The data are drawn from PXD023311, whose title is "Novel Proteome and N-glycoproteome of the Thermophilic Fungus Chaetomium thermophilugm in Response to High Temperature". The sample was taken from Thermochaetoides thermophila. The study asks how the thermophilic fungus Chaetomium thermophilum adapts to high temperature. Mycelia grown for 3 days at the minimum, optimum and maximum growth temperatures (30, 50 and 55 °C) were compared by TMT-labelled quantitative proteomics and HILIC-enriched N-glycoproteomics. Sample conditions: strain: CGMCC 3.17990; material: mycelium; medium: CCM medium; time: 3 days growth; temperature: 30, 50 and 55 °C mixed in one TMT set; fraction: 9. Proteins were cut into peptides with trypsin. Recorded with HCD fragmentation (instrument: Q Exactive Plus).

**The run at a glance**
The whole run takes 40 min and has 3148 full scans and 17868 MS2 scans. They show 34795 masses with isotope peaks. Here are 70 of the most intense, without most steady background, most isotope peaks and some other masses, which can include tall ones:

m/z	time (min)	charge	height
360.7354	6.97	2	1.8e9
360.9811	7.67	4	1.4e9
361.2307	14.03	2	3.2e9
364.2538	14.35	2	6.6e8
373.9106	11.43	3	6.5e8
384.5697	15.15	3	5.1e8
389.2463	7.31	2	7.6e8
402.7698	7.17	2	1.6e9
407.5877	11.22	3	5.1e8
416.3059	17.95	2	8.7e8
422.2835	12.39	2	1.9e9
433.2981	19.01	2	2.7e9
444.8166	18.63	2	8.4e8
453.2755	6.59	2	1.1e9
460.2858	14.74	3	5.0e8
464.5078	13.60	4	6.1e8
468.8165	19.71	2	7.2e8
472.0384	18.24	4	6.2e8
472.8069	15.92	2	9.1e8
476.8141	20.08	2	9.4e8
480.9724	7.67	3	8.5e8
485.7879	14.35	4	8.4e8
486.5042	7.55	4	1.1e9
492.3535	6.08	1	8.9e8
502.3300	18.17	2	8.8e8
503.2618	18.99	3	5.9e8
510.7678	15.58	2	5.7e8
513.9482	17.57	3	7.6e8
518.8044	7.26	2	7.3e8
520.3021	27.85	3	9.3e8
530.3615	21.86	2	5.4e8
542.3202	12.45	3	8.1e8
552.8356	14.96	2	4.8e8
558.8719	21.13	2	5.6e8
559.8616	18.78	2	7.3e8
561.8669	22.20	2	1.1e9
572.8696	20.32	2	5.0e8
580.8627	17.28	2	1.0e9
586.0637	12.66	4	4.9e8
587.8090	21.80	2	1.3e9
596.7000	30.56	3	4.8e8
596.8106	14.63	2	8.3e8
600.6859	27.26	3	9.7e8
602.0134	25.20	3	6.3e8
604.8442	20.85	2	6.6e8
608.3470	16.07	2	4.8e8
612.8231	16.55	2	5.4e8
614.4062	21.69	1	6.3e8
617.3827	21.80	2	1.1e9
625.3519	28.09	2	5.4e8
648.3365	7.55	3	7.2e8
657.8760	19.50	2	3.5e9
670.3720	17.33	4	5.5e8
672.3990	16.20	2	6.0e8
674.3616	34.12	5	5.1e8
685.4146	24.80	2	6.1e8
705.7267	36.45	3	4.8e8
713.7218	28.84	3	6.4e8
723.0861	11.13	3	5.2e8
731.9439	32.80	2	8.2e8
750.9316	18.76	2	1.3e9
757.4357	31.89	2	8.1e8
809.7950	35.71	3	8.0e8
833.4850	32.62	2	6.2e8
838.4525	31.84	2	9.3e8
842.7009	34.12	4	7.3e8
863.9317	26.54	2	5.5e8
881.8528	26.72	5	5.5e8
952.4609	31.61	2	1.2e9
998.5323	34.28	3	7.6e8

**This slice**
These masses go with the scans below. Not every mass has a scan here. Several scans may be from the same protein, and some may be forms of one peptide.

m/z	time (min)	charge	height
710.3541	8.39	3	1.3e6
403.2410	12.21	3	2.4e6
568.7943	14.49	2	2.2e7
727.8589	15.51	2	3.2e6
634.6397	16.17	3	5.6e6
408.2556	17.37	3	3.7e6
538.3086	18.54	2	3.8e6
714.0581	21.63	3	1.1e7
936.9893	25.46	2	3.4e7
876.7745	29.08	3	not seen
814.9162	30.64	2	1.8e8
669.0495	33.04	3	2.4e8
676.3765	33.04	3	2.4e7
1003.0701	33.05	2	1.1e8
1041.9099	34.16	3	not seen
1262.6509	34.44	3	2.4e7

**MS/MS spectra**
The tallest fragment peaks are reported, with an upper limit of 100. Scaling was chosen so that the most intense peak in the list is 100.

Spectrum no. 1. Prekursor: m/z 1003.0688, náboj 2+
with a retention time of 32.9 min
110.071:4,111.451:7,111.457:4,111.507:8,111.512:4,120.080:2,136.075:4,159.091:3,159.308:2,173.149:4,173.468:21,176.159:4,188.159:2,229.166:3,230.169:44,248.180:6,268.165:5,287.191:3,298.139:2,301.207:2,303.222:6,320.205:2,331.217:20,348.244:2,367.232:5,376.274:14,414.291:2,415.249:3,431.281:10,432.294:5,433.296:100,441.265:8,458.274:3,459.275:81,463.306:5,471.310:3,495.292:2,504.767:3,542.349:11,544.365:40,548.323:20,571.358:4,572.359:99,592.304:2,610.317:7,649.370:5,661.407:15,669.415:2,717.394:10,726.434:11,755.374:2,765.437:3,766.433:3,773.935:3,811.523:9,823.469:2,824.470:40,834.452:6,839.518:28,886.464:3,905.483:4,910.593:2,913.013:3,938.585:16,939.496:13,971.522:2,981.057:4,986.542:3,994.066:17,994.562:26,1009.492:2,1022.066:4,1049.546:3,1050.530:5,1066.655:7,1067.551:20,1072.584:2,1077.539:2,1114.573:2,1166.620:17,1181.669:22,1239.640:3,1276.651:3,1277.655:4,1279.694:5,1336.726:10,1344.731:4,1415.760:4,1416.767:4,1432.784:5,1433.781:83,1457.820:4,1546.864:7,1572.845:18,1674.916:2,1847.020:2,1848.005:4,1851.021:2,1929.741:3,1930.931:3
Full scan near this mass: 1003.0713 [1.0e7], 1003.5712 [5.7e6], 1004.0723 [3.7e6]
Possible sequences:
1. (tmt)-TQLPGLVQDYLDGK(tmt), confident
Source protein: S-(hydroxymethyl)glutathione dehydrogenase (CTHT_0052630, G0SDQ6, Chaetomium thermophilum)
Fragment assignments:
  376.274 y1
  433.296 y2
  548.323 y3
  661.407 y4
  824.470 y5
  939.496 y6
  1067.551 y7
  1166.620 y8
  1336.726 y10
  1433.781 y11
  717.394 y11(2+)
  1546.864 y12
  773.935 y12(2+)
  1674.916 y13
  331.217 b1
  459.275 b2
  572.359 b3
  669.415 b4
  726.434 b5
  839.518 b6
  938.585 b7
  1181.669 b9
  1344.731 b10
  1457.820 b11
  1572.845 b12
  1049.546 y7-18
  1050.530 y7-17
  1415.760 y11-18
  441.265 b2-18
  303.222 a1
  431.281 a2
  544.365 a3
  811.523 a6
  910.593 a7
  994.066 precursor-18(2+)
  994.562 precursor-17(2+)
  268.165 int. LPG
  367.232 int. PGLV
  495.292 int. PGLVQ
  610.317 int. PGLVQD
  136.075 Y immonium
  230.169 whole tag
  1416.767 y11-18 M+1

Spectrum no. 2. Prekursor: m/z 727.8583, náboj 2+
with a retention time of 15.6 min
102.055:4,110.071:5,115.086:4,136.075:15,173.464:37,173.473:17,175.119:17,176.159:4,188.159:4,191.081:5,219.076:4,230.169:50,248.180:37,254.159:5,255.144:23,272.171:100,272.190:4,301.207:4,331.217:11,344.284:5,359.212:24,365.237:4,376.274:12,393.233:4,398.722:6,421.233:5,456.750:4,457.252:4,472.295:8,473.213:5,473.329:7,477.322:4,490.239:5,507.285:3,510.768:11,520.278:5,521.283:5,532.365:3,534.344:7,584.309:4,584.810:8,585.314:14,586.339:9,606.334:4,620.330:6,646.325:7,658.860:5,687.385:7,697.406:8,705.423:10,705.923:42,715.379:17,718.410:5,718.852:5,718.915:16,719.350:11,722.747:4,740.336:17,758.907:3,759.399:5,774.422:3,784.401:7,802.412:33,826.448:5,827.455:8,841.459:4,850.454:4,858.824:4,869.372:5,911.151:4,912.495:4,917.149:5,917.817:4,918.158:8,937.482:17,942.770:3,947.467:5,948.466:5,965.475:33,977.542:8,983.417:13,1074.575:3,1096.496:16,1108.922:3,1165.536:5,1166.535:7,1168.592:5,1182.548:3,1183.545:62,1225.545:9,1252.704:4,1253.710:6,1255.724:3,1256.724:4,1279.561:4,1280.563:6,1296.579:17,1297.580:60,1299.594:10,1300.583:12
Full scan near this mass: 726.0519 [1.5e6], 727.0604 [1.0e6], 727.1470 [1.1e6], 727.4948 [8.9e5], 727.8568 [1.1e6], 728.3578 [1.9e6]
Possible sequences:
1. (tmt)-ELNESYW(diox)PR, fairly confident
Source protein: Putative Co-chaperone protein (CTHT_0005590, G0RY65, Chaetomium thermophilum)
Fragment assignments:
  175.119 y1
  272.171 y2
  490.239 y3
  740.336 y5
  869.372 y6
  983.417 y7
  1096.496 y8
  359.212 b1
  472.295 b2
  586.339 b3
  715.379 b4
  802.412 b5
  965.475 b6
  1183.545 b7
  254.159 y2-18
  255.144 y2-17
  473.213 y3-17
  784.401 b5-18
  947.467 b6-18
  1165.536 b7-18
  331.217 a1
  687.385 a4
  774.422 a5
  937.482 a6
  718.852 precursor-18(2+)
  719.350 precursor-17(2+)
  102.055 E immonium
  136.075 Y immonium
  230.169 whole tag
  948.466 b6-18 M+1
  1166.535 b7-18 M+1

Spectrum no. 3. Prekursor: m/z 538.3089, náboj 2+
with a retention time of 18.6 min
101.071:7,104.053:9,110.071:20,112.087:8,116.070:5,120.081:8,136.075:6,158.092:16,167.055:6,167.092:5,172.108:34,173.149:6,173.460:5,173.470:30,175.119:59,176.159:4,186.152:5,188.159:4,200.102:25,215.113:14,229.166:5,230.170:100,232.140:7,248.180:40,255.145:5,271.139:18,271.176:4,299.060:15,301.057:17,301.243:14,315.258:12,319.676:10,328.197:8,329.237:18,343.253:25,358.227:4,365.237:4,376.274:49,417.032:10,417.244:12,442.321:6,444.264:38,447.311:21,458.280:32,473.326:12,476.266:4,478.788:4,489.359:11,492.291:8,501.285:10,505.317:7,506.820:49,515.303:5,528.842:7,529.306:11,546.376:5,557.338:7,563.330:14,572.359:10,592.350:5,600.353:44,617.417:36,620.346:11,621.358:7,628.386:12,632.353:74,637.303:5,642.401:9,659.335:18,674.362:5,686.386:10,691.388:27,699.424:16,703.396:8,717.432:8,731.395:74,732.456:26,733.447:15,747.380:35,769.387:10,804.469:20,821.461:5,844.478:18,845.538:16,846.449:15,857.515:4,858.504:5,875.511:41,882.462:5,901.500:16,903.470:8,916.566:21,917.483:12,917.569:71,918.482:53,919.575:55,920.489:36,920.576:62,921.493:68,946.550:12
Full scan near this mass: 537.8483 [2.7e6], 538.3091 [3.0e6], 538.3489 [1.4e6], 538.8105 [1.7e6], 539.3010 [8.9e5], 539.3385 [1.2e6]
Possible sequences:
1. (tmt)-VDGVMIGR, confident
Source protein: tRNA-dihydrouridine(47) synthase [NAD(P)(+)] (CTHT_0058200, G0SCR9, Chaetomium thermophilum)
Fragment assignments:
  175.119 y1
  232.140 y2
  476.266 y4
  632.353 y6
  747.380 y7
  329.237 b1
  444.264 b2
  501.285 b3
  600.353 b4
  731.395 b5
  844.478 b6
  901.500 b7
  158.092 y1-17
  215.113 y2-17
  328.197 y3-17
  301.243 a1
  572.359 a4
  703.396 a5
  529.306 precursor-18(2+)
  104.053 M immonium
  112.087 R-17 immonium
  230.170 whole tag

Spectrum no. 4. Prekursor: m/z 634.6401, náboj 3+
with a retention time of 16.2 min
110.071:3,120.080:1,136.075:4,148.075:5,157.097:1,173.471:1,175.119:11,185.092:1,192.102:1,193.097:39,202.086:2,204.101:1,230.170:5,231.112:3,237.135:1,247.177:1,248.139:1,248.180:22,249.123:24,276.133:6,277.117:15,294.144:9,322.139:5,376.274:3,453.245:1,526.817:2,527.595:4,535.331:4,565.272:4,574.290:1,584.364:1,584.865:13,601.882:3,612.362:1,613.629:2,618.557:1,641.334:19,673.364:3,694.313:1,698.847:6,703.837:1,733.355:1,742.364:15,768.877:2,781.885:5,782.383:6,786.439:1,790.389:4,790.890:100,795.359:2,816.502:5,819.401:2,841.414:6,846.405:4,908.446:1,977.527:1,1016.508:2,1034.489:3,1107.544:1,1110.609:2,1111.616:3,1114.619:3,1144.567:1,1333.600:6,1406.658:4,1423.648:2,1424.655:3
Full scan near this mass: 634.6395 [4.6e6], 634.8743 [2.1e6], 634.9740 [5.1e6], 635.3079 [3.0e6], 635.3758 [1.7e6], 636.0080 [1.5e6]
Possible sequences: unassigned

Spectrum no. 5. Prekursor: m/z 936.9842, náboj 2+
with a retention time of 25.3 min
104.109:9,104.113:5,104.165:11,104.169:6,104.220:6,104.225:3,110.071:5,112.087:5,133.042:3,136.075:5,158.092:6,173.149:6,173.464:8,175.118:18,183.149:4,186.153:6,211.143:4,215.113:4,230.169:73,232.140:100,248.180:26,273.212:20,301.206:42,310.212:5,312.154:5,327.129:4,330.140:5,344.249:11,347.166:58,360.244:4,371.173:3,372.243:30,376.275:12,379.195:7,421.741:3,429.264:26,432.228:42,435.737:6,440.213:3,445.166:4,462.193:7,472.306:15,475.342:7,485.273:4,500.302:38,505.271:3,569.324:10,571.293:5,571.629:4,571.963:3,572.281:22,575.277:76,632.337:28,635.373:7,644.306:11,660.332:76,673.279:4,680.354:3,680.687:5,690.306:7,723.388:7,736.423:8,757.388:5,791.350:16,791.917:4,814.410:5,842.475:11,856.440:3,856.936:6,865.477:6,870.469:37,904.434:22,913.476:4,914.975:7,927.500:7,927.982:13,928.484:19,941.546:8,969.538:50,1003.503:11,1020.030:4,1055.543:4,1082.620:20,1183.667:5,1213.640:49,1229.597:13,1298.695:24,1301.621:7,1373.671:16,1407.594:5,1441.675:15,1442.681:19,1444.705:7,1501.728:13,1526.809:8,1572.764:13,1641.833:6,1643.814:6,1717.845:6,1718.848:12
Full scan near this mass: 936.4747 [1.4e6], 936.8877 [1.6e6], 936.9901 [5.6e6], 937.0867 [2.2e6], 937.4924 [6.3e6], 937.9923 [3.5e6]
Possible sequences:
1. (tmt)-ARK(tmt)M(ox)ADEIDDGR, carrying a sodium ion in place of a proton (+21.982 Da) at an undetermined site, fairly confident
Source protein: Geranylgeranyl pyrophosphate synthetase (GGPP synthetase)-like protein (CTHT_0051360, G0SDD1, Chaetomium thermophilum)
Fragment assignments:
  175.118 y1
  232.140 y2
  347.166 y3
  462.193 y4
  575.277 y5
  1572.764 y11
  301.206 b1
  1298.695 b7
  1526.809 b9
  1641.833 b10
  158.092 y1-17
  215.113 y2-17
  330.140 y3-17
  445.166 y4-17
  273.212 a1
  927.982 precursor-18(2+)
  112.087 R-17 immonium
  230.169 whole tag
  928.484 precursor-18(2+) M+1

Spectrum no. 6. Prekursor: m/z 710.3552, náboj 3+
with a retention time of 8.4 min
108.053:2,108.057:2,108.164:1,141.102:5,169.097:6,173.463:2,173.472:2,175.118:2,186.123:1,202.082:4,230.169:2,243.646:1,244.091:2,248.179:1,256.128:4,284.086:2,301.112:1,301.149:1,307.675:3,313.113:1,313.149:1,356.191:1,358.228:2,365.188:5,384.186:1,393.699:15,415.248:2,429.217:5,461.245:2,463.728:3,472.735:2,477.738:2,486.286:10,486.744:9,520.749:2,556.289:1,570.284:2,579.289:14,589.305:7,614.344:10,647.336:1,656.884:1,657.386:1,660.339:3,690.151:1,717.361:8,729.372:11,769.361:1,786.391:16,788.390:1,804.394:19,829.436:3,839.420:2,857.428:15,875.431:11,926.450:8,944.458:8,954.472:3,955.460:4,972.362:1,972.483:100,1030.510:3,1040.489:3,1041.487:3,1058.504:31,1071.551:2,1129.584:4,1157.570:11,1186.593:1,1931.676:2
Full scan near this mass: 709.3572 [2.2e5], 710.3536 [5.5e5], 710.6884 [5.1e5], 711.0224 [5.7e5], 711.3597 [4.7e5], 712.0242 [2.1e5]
Possible sequences:
1. (tmt)-QGAQDGASNVPASGAGATNAR, confident
Source protein: Putative pre-mRNA splicing protein (CTHT_0001190, G0RZ02, Chaetomium thermophilum)
Fragment assignments:
  175.118 y1
  461.245 y4
  589.305 y6
  660.339 y7
  717.361 y8
  804.394 y9
  875.431 y10
  972.483 y11
  486.744 y11(2+)
  1071.551 y12
  358.228 b1
  415.248 b2
  486.286 b3
  614.344 b4
  729.372 b5
  786.391 b6
  857.428 b7
  944.458 b8
  1058.504 b9
  1157.570 b10
  393.699 y9-18(2+)
  429.217 y10-18(2+)
  954.472 y11-18
  955.460 y11-17
  477.738 y11-18(2+)
  769.361 b6-17
  839.420 b7-18
  926.450 b8-18
  1040.489 b9-18
  829.436 a7
  1030.510 a9
  141.102 int. PA-28
  169.097 int. PA
  202.082 int. SN
  244.091 int. QD
  256.128 int. PAS
  301.112 int. QDG
  301.149 int. SNV
  313.149 int. PASG
  384.186 int. PASGA
  230.169 whole tag
  1041.487 b9-18 M+1

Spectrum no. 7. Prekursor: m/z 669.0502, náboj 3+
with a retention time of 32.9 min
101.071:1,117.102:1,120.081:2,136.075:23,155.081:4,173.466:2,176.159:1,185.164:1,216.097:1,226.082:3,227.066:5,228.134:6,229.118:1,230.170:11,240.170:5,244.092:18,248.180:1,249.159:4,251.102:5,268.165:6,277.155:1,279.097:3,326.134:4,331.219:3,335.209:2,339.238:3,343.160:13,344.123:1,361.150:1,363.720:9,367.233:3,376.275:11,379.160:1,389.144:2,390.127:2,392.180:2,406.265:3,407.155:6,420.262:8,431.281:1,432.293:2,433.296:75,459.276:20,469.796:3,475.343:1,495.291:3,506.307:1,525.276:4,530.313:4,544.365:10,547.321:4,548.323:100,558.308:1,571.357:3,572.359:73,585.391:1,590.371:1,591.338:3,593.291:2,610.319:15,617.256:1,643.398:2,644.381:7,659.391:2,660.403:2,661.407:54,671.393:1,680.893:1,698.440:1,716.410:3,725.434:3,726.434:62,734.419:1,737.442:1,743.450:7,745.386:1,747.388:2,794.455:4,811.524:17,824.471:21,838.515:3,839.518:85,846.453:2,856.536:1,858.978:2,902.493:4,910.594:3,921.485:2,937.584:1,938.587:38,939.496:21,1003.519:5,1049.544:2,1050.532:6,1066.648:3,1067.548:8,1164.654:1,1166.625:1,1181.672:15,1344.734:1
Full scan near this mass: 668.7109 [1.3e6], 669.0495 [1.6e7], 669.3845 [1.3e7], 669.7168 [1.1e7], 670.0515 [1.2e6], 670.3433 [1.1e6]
The same neutral mass as scan 1, at another charge and at about the same time. The peaks in common include scan 1's y1, y2, y3, y4, y5, y6, y7 and y8.
Possible sequences:
1. (tmt)-TQLPGLVQDYLDGK(tmt), confident
Source protein: S-(hydroxymethyl)glutathione dehydrogenase (CTHT_0052630, G0SDQ6, Chaetomium thermophilum)
Fragment assignments:
  376.275 y1
  433.296 y2
  548.323 y3
  661.407 y4
  824.471 y5
  939.496 y6
  1067.548 y7
  1166.625 y8
  331.219 b1
  459.276 b2
  572.359 b3
  726.434 b5
  839.518 b6
  938.587 b7
  1066.648 b8
  1181.672 b9
  1344.734 b10
  530.313 y3-18
  643.398 y4-18
  644.381 y4-17
  921.485 y6-18
  1049.544 y7-18
  1050.532 y7-17
  525.276 y7-18(2+)
  1164.654 b9-17
  431.281 a2
  544.365 a3
  698.440 a5
  811.524 a6
  910.594 a7
  155.081 int. PG
  216.097 int. QD-28
  228.134 int. VQ
  229.118 int. LD
  244.092 int. QD
  249.159 int. YL-28
  251.102 int. DY-28
  268.165 int. LPG
  277.155 int. YL
  279.097 int. DY
  343.160 int. VQD
  367.233 int. PGLV
  392.180 int. DYL
  407.155 int. QDY
  495.291 int. PGLVQ
  610.319 int. PGLVQD
  101.071 Q immonium
  136.075 Y immonium
  230.170 whole tag

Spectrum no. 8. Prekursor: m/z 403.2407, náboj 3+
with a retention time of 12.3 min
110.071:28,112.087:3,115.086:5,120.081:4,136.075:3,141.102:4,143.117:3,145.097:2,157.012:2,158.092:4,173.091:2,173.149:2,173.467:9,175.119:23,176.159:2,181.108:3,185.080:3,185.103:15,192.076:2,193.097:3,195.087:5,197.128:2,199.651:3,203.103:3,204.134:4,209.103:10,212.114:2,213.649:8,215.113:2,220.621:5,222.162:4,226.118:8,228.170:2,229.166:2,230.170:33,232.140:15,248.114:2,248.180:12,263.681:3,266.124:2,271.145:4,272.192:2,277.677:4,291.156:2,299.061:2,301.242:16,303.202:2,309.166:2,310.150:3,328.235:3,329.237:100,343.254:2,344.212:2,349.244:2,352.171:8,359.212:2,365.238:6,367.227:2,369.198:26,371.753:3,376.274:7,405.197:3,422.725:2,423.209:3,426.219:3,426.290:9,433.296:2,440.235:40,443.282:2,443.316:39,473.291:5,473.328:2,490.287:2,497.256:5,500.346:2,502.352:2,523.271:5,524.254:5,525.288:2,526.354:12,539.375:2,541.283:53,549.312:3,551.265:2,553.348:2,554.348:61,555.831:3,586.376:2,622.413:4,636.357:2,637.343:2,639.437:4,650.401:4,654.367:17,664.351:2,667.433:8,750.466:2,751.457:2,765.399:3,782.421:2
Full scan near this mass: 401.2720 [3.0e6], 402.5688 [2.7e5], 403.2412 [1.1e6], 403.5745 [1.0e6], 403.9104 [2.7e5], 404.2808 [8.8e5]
Possible sequences:
1. (tmt)-VPQLTAHGR, confident
Source protein: Transcription factor domain-containing protein (CTHT_0031020, G0S479, Chaetomium thermophilum)
Fragment assignments:
  175.119 y1
  232.140 y2
  369.198 y3
  185.103 y3(2+)
  440.235 y4
  220.621 y4(2+)
  541.283 y5
  271.145 y5(2+)
  654.367 y6
  782.421 y7
  329.237 b1
  426.290 b2
  554.348 b3
  667.433 b4
  158.092 y1-17
  215.113 y2-17
  352.171 y3-17
  423.209 y4-17
  523.271 y5-18
  524.254 y5-17
  636.357 y6-18
  637.343 y6-17
  765.399 y7-17
  650.401 b4-17
  750.466 b5-18
  751.457 b5-17
  301.242 a1
  526.354 a3
  639.437 a4
  145.097 int. TA-28
  173.091 int. TA
  181.108 int. AH-28
  195.087 int. HG
  209.103 int. AH
  226.118 int. PQ
  266.124 int. AHG
  310.150 int. TAH
  110.071 H immonium
  112.087 R-17 immonium
  230.170 whole tag

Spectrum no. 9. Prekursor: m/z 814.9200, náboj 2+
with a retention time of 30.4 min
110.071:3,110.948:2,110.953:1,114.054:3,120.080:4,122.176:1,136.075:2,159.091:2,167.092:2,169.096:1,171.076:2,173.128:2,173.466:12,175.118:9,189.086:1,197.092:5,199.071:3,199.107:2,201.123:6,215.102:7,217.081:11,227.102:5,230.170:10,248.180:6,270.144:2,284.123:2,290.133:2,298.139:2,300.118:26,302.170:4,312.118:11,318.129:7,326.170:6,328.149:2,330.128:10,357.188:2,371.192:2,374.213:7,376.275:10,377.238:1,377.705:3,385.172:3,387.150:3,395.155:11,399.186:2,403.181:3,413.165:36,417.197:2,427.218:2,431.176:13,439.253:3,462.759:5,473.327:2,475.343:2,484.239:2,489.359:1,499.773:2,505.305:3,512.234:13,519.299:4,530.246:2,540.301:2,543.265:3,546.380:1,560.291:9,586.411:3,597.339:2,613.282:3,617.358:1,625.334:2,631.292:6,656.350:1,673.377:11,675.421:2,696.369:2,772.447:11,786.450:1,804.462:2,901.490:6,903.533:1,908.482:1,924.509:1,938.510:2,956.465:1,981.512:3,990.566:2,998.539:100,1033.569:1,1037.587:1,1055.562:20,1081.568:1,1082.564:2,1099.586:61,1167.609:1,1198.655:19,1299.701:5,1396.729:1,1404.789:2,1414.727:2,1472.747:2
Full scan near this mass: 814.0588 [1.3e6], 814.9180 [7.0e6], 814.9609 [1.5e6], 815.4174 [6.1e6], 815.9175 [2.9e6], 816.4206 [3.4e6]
Possible sequences:
1. (ac)-ATDTVTPEVLWAQR, fairly confident
Source protein: Putative Co-chaperone protein (CTHT_0005590, G0RY65, Chaetomium thermophilum)
Fragment assignments:
  175.118 y1
  374.213 y3
  560.291 y4
  673.377 y5
  772.447 y6
  901.490 y7
  998.539 y8
  499.773 y8(2+)
  1099.586 y9
  1198.655 y10
  1299.701 y11
  1414.727 y12
  114.054 b1
  215.102 b2
  330.128 b3
  431.176 b4
  530.246 b5
  631.292 b6
  357.188 y3-17
  543.265 y4-17
  656.350 y5-17
  981.512 y8-17
  1081.568 y9-18
  1082.564 y9-17
  1396.729 y12-18
  197.092 b2-18
  312.118 b3-18
  413.165 b4-18
  512.234 b5-18
  613.282 b6-18
  403.181 a4
  173.128 int. TV-28
  189.086 int. TD-28
  199.071 int. TD-18
  199.107 int. TP
  201.123 int. TV
  217.081 int. TD
  227.102 int. PE
  300.118 int. TDT-18
  302.170 int. TVT
  318.129 int. TDT
  326.170 int. PEV
  328.149 int. TPE
  417.197 int. TDTV
  427.218 int. VTPE
  439.253 int. PEVL
  625.334 int. PEVLW
  696.369 int. PEVLWA
  159.091 W immonium

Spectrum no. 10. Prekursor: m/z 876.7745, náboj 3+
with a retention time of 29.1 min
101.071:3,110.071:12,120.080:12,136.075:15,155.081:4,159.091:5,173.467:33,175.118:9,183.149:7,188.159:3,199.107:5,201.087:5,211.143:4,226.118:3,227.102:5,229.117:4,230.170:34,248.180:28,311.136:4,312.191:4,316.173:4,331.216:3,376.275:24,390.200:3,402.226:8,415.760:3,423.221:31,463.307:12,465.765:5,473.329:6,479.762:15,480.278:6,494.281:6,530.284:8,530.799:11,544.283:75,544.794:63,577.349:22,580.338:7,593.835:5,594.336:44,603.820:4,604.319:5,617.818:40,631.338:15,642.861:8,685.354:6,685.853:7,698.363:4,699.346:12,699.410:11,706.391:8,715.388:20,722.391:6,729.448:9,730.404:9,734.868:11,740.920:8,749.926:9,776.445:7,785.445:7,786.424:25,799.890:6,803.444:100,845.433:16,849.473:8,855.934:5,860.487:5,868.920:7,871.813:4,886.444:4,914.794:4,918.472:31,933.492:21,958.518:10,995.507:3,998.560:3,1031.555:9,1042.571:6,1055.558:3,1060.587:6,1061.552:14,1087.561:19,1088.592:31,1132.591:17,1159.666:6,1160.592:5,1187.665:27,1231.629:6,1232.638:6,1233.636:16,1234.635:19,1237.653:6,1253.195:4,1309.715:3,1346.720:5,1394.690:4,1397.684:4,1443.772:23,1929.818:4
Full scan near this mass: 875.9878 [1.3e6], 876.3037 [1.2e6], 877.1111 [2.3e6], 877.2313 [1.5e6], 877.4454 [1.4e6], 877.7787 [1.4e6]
Possible sequences:
1. (tmt)-TYHVDLEFYAEIDPENSK(tmt), confident
Source protein: Putative Co-chaperone protein (CTHT_0005590, G0RY65, Chaetomium thermophilum)
Fragment assignments:
  376.275 y1
  463.307 y2
  577.349 y3
  706.391 y4
  803.444 y5
  402.226 y5(2+)
  918.472 y6
  1031.555 y7
  1160.592 y8
  1231.629 y9
  1394.690 y10
  331.216 b1
  494.281 b2
  631.338 b3
  316.173 b3(2+)
  730.404 b4
  845.433 b5
  423.221 b5(2+)
  958.518 b6
  479.762 b6(2+)
  1087.561 b7
  544.283 b7(2+)
  1234.635 b8
  617.818 b8(2+)
  1397.684 b9
  699.346 b9(2+)
  734.868 b10(2+)
  855.934 b12(2+)
  786.424 y5-17
  199.107 int. PE-28
  201.087 int. AE
  227.102 int. PE
  229.117 int. DL
  311.136 int. FY
  390.200 int. LEF
  110.071 H immonium
  120.080 F immonium
  136.075 Y immonium
  230.170 whole tag
  1232.638 y9 M+1
Likely interfering peptide: (tmt)-K(tmt)GGEEEVPLTAQFAPGSWLR, charge 3, m/z 877.48; its peaks: y1 175.118, y6 715.388, y8 933.492, y9 1061.552, b6 1088.592, y10 1132.591, b7 1187.665, y11 1233.636, y12 1346.720, y13 1443.772

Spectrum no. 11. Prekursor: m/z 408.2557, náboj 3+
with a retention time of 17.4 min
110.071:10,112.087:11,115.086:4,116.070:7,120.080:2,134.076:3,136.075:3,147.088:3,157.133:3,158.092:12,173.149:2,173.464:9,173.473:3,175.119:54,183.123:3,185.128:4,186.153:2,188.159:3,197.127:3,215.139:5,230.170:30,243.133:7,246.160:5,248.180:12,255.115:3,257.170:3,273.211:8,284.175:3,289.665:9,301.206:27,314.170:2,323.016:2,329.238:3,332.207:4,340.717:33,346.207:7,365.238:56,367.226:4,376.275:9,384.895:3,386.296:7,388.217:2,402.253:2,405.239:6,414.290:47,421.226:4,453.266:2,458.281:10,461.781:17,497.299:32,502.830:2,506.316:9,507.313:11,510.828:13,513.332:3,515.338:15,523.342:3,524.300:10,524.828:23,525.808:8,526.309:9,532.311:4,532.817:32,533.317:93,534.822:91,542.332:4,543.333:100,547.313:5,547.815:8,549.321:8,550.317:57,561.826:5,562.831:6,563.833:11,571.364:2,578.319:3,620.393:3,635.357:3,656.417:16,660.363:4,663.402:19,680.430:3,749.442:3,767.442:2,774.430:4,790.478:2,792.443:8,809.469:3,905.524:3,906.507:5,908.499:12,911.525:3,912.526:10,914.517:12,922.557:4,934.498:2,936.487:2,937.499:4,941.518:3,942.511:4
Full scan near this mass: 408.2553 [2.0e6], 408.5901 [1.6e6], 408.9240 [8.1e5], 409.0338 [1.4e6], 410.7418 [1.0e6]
Possible sequences: no peptide assigned

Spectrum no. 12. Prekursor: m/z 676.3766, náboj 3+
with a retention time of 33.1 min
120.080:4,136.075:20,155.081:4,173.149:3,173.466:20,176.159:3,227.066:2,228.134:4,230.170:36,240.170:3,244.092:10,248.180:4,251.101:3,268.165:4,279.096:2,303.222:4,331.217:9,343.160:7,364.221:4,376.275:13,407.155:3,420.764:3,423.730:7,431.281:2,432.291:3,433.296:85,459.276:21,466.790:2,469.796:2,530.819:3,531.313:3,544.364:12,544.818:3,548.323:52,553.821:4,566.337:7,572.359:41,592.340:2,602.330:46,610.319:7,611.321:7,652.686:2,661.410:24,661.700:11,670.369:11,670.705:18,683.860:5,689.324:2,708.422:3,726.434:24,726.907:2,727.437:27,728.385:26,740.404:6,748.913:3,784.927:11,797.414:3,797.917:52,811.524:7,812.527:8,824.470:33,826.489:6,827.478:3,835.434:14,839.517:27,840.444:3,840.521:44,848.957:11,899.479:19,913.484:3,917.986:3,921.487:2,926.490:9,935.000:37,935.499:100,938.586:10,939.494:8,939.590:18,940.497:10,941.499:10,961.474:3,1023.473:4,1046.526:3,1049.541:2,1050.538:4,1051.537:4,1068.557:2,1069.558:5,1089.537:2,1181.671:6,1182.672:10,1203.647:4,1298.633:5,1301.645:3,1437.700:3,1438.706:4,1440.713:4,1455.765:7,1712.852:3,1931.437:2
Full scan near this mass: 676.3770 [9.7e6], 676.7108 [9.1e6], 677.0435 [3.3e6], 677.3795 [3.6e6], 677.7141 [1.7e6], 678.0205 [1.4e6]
Compared with scan 7, the neutral mass is about 21.98 Da heavier. Shared peaks include scan 7's b5, b6, b7, y1, y2, y3, y4 and y5. Shifted by that mass: that scan's b9 to 1203.647, y6 to 961.474, y7 to 1089.537.
Possible sequences:
1. (tmt)-TQLPGLVQDYLDGK(tmt) + a sodium ion in place of a proton (+21.982 Da) (site open), fairly confident
Source protein: S-(hydroxymethyl)glutathione dehydrogenase (CTHT_0052630, G0SDQ6, Chaetomium thermophilum)
Fragment assignments:
  376.275 y1
  433.296 y2
  548.323 y3
  661.410 y4
  824.470 y5
  961.474 y6
  1089.537 y7
  1455.765 y11
  728.385 y11(2+)
  784.927 y12(2+)
  848.957 y13(2+)
  331.217 b1
  459.276 b2
  572.359 b3
  726.434 b5
  839.517 b6
  938.586 b7
  1203.647 b9
  840.444 y13-17(2+)
  708.422 b5-18
  303.222 a1
  431.281 a2
  544.364 a3
  811.524 a6
  670.369 precursor-18(3+)
  670.705 precursor-17(3+)
  155.081 int. PG
  228.134 int. VQ
  268.165 int. LPG
  136.075 Y immonium
  230.170 whole tag

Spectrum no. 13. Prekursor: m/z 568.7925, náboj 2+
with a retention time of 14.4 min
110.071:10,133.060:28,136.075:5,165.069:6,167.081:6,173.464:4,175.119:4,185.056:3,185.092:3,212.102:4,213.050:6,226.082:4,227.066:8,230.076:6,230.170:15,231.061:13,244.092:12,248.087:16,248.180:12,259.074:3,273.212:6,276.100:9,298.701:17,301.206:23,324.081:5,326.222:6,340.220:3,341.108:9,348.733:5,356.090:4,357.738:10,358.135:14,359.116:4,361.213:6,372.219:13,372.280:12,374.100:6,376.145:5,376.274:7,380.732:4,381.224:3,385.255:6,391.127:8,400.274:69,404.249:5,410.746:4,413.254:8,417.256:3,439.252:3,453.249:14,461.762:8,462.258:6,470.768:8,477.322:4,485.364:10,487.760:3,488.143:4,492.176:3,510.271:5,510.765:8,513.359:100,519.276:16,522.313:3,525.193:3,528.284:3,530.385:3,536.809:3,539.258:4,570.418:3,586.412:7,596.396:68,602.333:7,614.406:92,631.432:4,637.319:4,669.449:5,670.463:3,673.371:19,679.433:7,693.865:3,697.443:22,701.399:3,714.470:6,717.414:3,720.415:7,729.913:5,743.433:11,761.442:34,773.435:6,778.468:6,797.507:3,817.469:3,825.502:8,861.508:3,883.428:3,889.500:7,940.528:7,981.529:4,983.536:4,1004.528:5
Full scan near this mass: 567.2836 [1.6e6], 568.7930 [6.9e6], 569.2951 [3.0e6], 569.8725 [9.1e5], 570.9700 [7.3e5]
Possible sequences:
1. (tmt)-AVLTM(ox)QDN, confident
Source protein: S-(hydroxymethyl)glutathione dehydrogenase (CTHT_0052630, G0SDQ6, Chaetomium thermophilum)
Fragment assignments:
  133.060 y1
  248.087 y2
  376.145 y3
  301.206 b1
  400.274 b2
  513.359 b3
  614.406 b4
  761.442 b5
  889.500 b6
  1004.528 b7
  230.076 y2-18
  231.061 y2-17
  358.135 y3-18
  359.116 y3-17
  596.396 b4-18
  697.443 b5-64
  743.433 b5-18
  825.502 b6-64
  940.528 b7-64
  273.212 a1
  372.280 a2
  485.364 a3
  586.412 a4
  861.508 a6
  244.092 int. QD
  276.100 int. M(ox)Q
  391.127 int. M(ox)QD
  492.176 int. TM(ox)QD
  230.170 whole tag

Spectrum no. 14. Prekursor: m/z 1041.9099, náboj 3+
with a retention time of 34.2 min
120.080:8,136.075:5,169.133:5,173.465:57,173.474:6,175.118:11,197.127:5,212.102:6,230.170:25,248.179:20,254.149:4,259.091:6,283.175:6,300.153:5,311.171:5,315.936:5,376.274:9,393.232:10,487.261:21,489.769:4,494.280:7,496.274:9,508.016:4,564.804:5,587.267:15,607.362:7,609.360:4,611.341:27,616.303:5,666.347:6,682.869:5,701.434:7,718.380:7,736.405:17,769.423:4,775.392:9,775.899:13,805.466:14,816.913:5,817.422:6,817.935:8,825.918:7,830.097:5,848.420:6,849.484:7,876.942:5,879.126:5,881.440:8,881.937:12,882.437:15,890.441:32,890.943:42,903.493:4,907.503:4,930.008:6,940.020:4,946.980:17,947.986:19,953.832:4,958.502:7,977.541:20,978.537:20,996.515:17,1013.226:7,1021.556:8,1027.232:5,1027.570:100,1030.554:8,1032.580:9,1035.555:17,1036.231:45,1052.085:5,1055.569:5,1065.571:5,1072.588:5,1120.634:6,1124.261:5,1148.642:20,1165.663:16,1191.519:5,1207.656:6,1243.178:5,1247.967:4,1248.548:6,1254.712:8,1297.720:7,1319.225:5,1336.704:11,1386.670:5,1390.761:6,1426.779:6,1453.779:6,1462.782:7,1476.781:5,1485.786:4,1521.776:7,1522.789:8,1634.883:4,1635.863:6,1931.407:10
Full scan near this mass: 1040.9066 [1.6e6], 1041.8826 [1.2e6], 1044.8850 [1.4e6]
Possible sequences: unknown

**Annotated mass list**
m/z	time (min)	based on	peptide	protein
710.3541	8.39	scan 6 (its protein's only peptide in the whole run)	(tmt)-QGAQDGASNVPASGAGATNAR	Putative pre-mRNA splicing protein (G0RZ02) (rests on one peptide)
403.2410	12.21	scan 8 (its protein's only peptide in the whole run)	(tmt)-VPQLTAHGR	Transcription factor domain-containing protein (G0S479) (rests on one peptide)
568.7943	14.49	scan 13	(tmt)-AVLTM(ox)QDN	S-(hydroxymethyl)glutathione dehydrogenase (G0SDQ6)
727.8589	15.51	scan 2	(tmt)-ELNESYW(diox)PR	Putative Co-chaperone protein (G0RY65)
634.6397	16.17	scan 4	no label	-
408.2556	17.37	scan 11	no label	-
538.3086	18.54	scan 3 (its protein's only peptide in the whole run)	(tmt)-VDGVMIGR	tRNA-dihydrouridine(47) synthase [NAD(P)(+)] (G0SCR9) (rests on one peptide)
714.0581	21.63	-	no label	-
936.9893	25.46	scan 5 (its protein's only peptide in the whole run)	(tmt)-ARK(tmt)M(ox)ADEIDDGR + a sodium ion in place of a proton (+21.982 Da) (site open)	Geranylgeranyl pyrophosphate synthetase (GGPP synthetase)-like protein (G0SDD1) (rests on one peptide)
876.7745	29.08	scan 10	(tmt)-TYHVDLEFYAEIDPENSK(tmt)	Putative Co-chaperone protein (G0RY65)
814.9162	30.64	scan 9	(ac)-ATDTVTPEVLWAQR	Putative Co-chaperone protein (G0RY65)
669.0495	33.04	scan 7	(tmt)-TQLPGLVQDYLDGK(tmt)	S-(hydroxymethyl)glutathione dehydrogenase (G0SDQ6)
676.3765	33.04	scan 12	(tmt)-TQLPGLVQDYLDGK(tmt) plus a sodium ion in place of a proton (+21.982 Da), site not determined	S-(hydroxymethyl)glutathione dehydrogenase (G0SDQ6)
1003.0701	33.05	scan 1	(tmt)-TQLPGLVQDYLDGK(tmt)	S-(hydroxymethyl)glutathione dehydrogenase (G0SDQ6)
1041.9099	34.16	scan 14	no label	-
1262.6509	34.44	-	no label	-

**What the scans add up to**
- Scans 1, 7, 12 and 13: 2 peptides of S-(hydroxymethyl)glutathione dehydrogenase (CTHT_0052630, G0SDQ6, Chaetomium thermophilum). These scans cover residues 333-346 and 377-384 of its 384 residues.
- Scans 2, 9 and 10: 3 peptides of Putative Co-chaperone protein (CTHT_0005590, G0RY65, Chaetomium thermophilum). These scans cover residues 2-15, 61-78 and 94-102 of its 209 residues.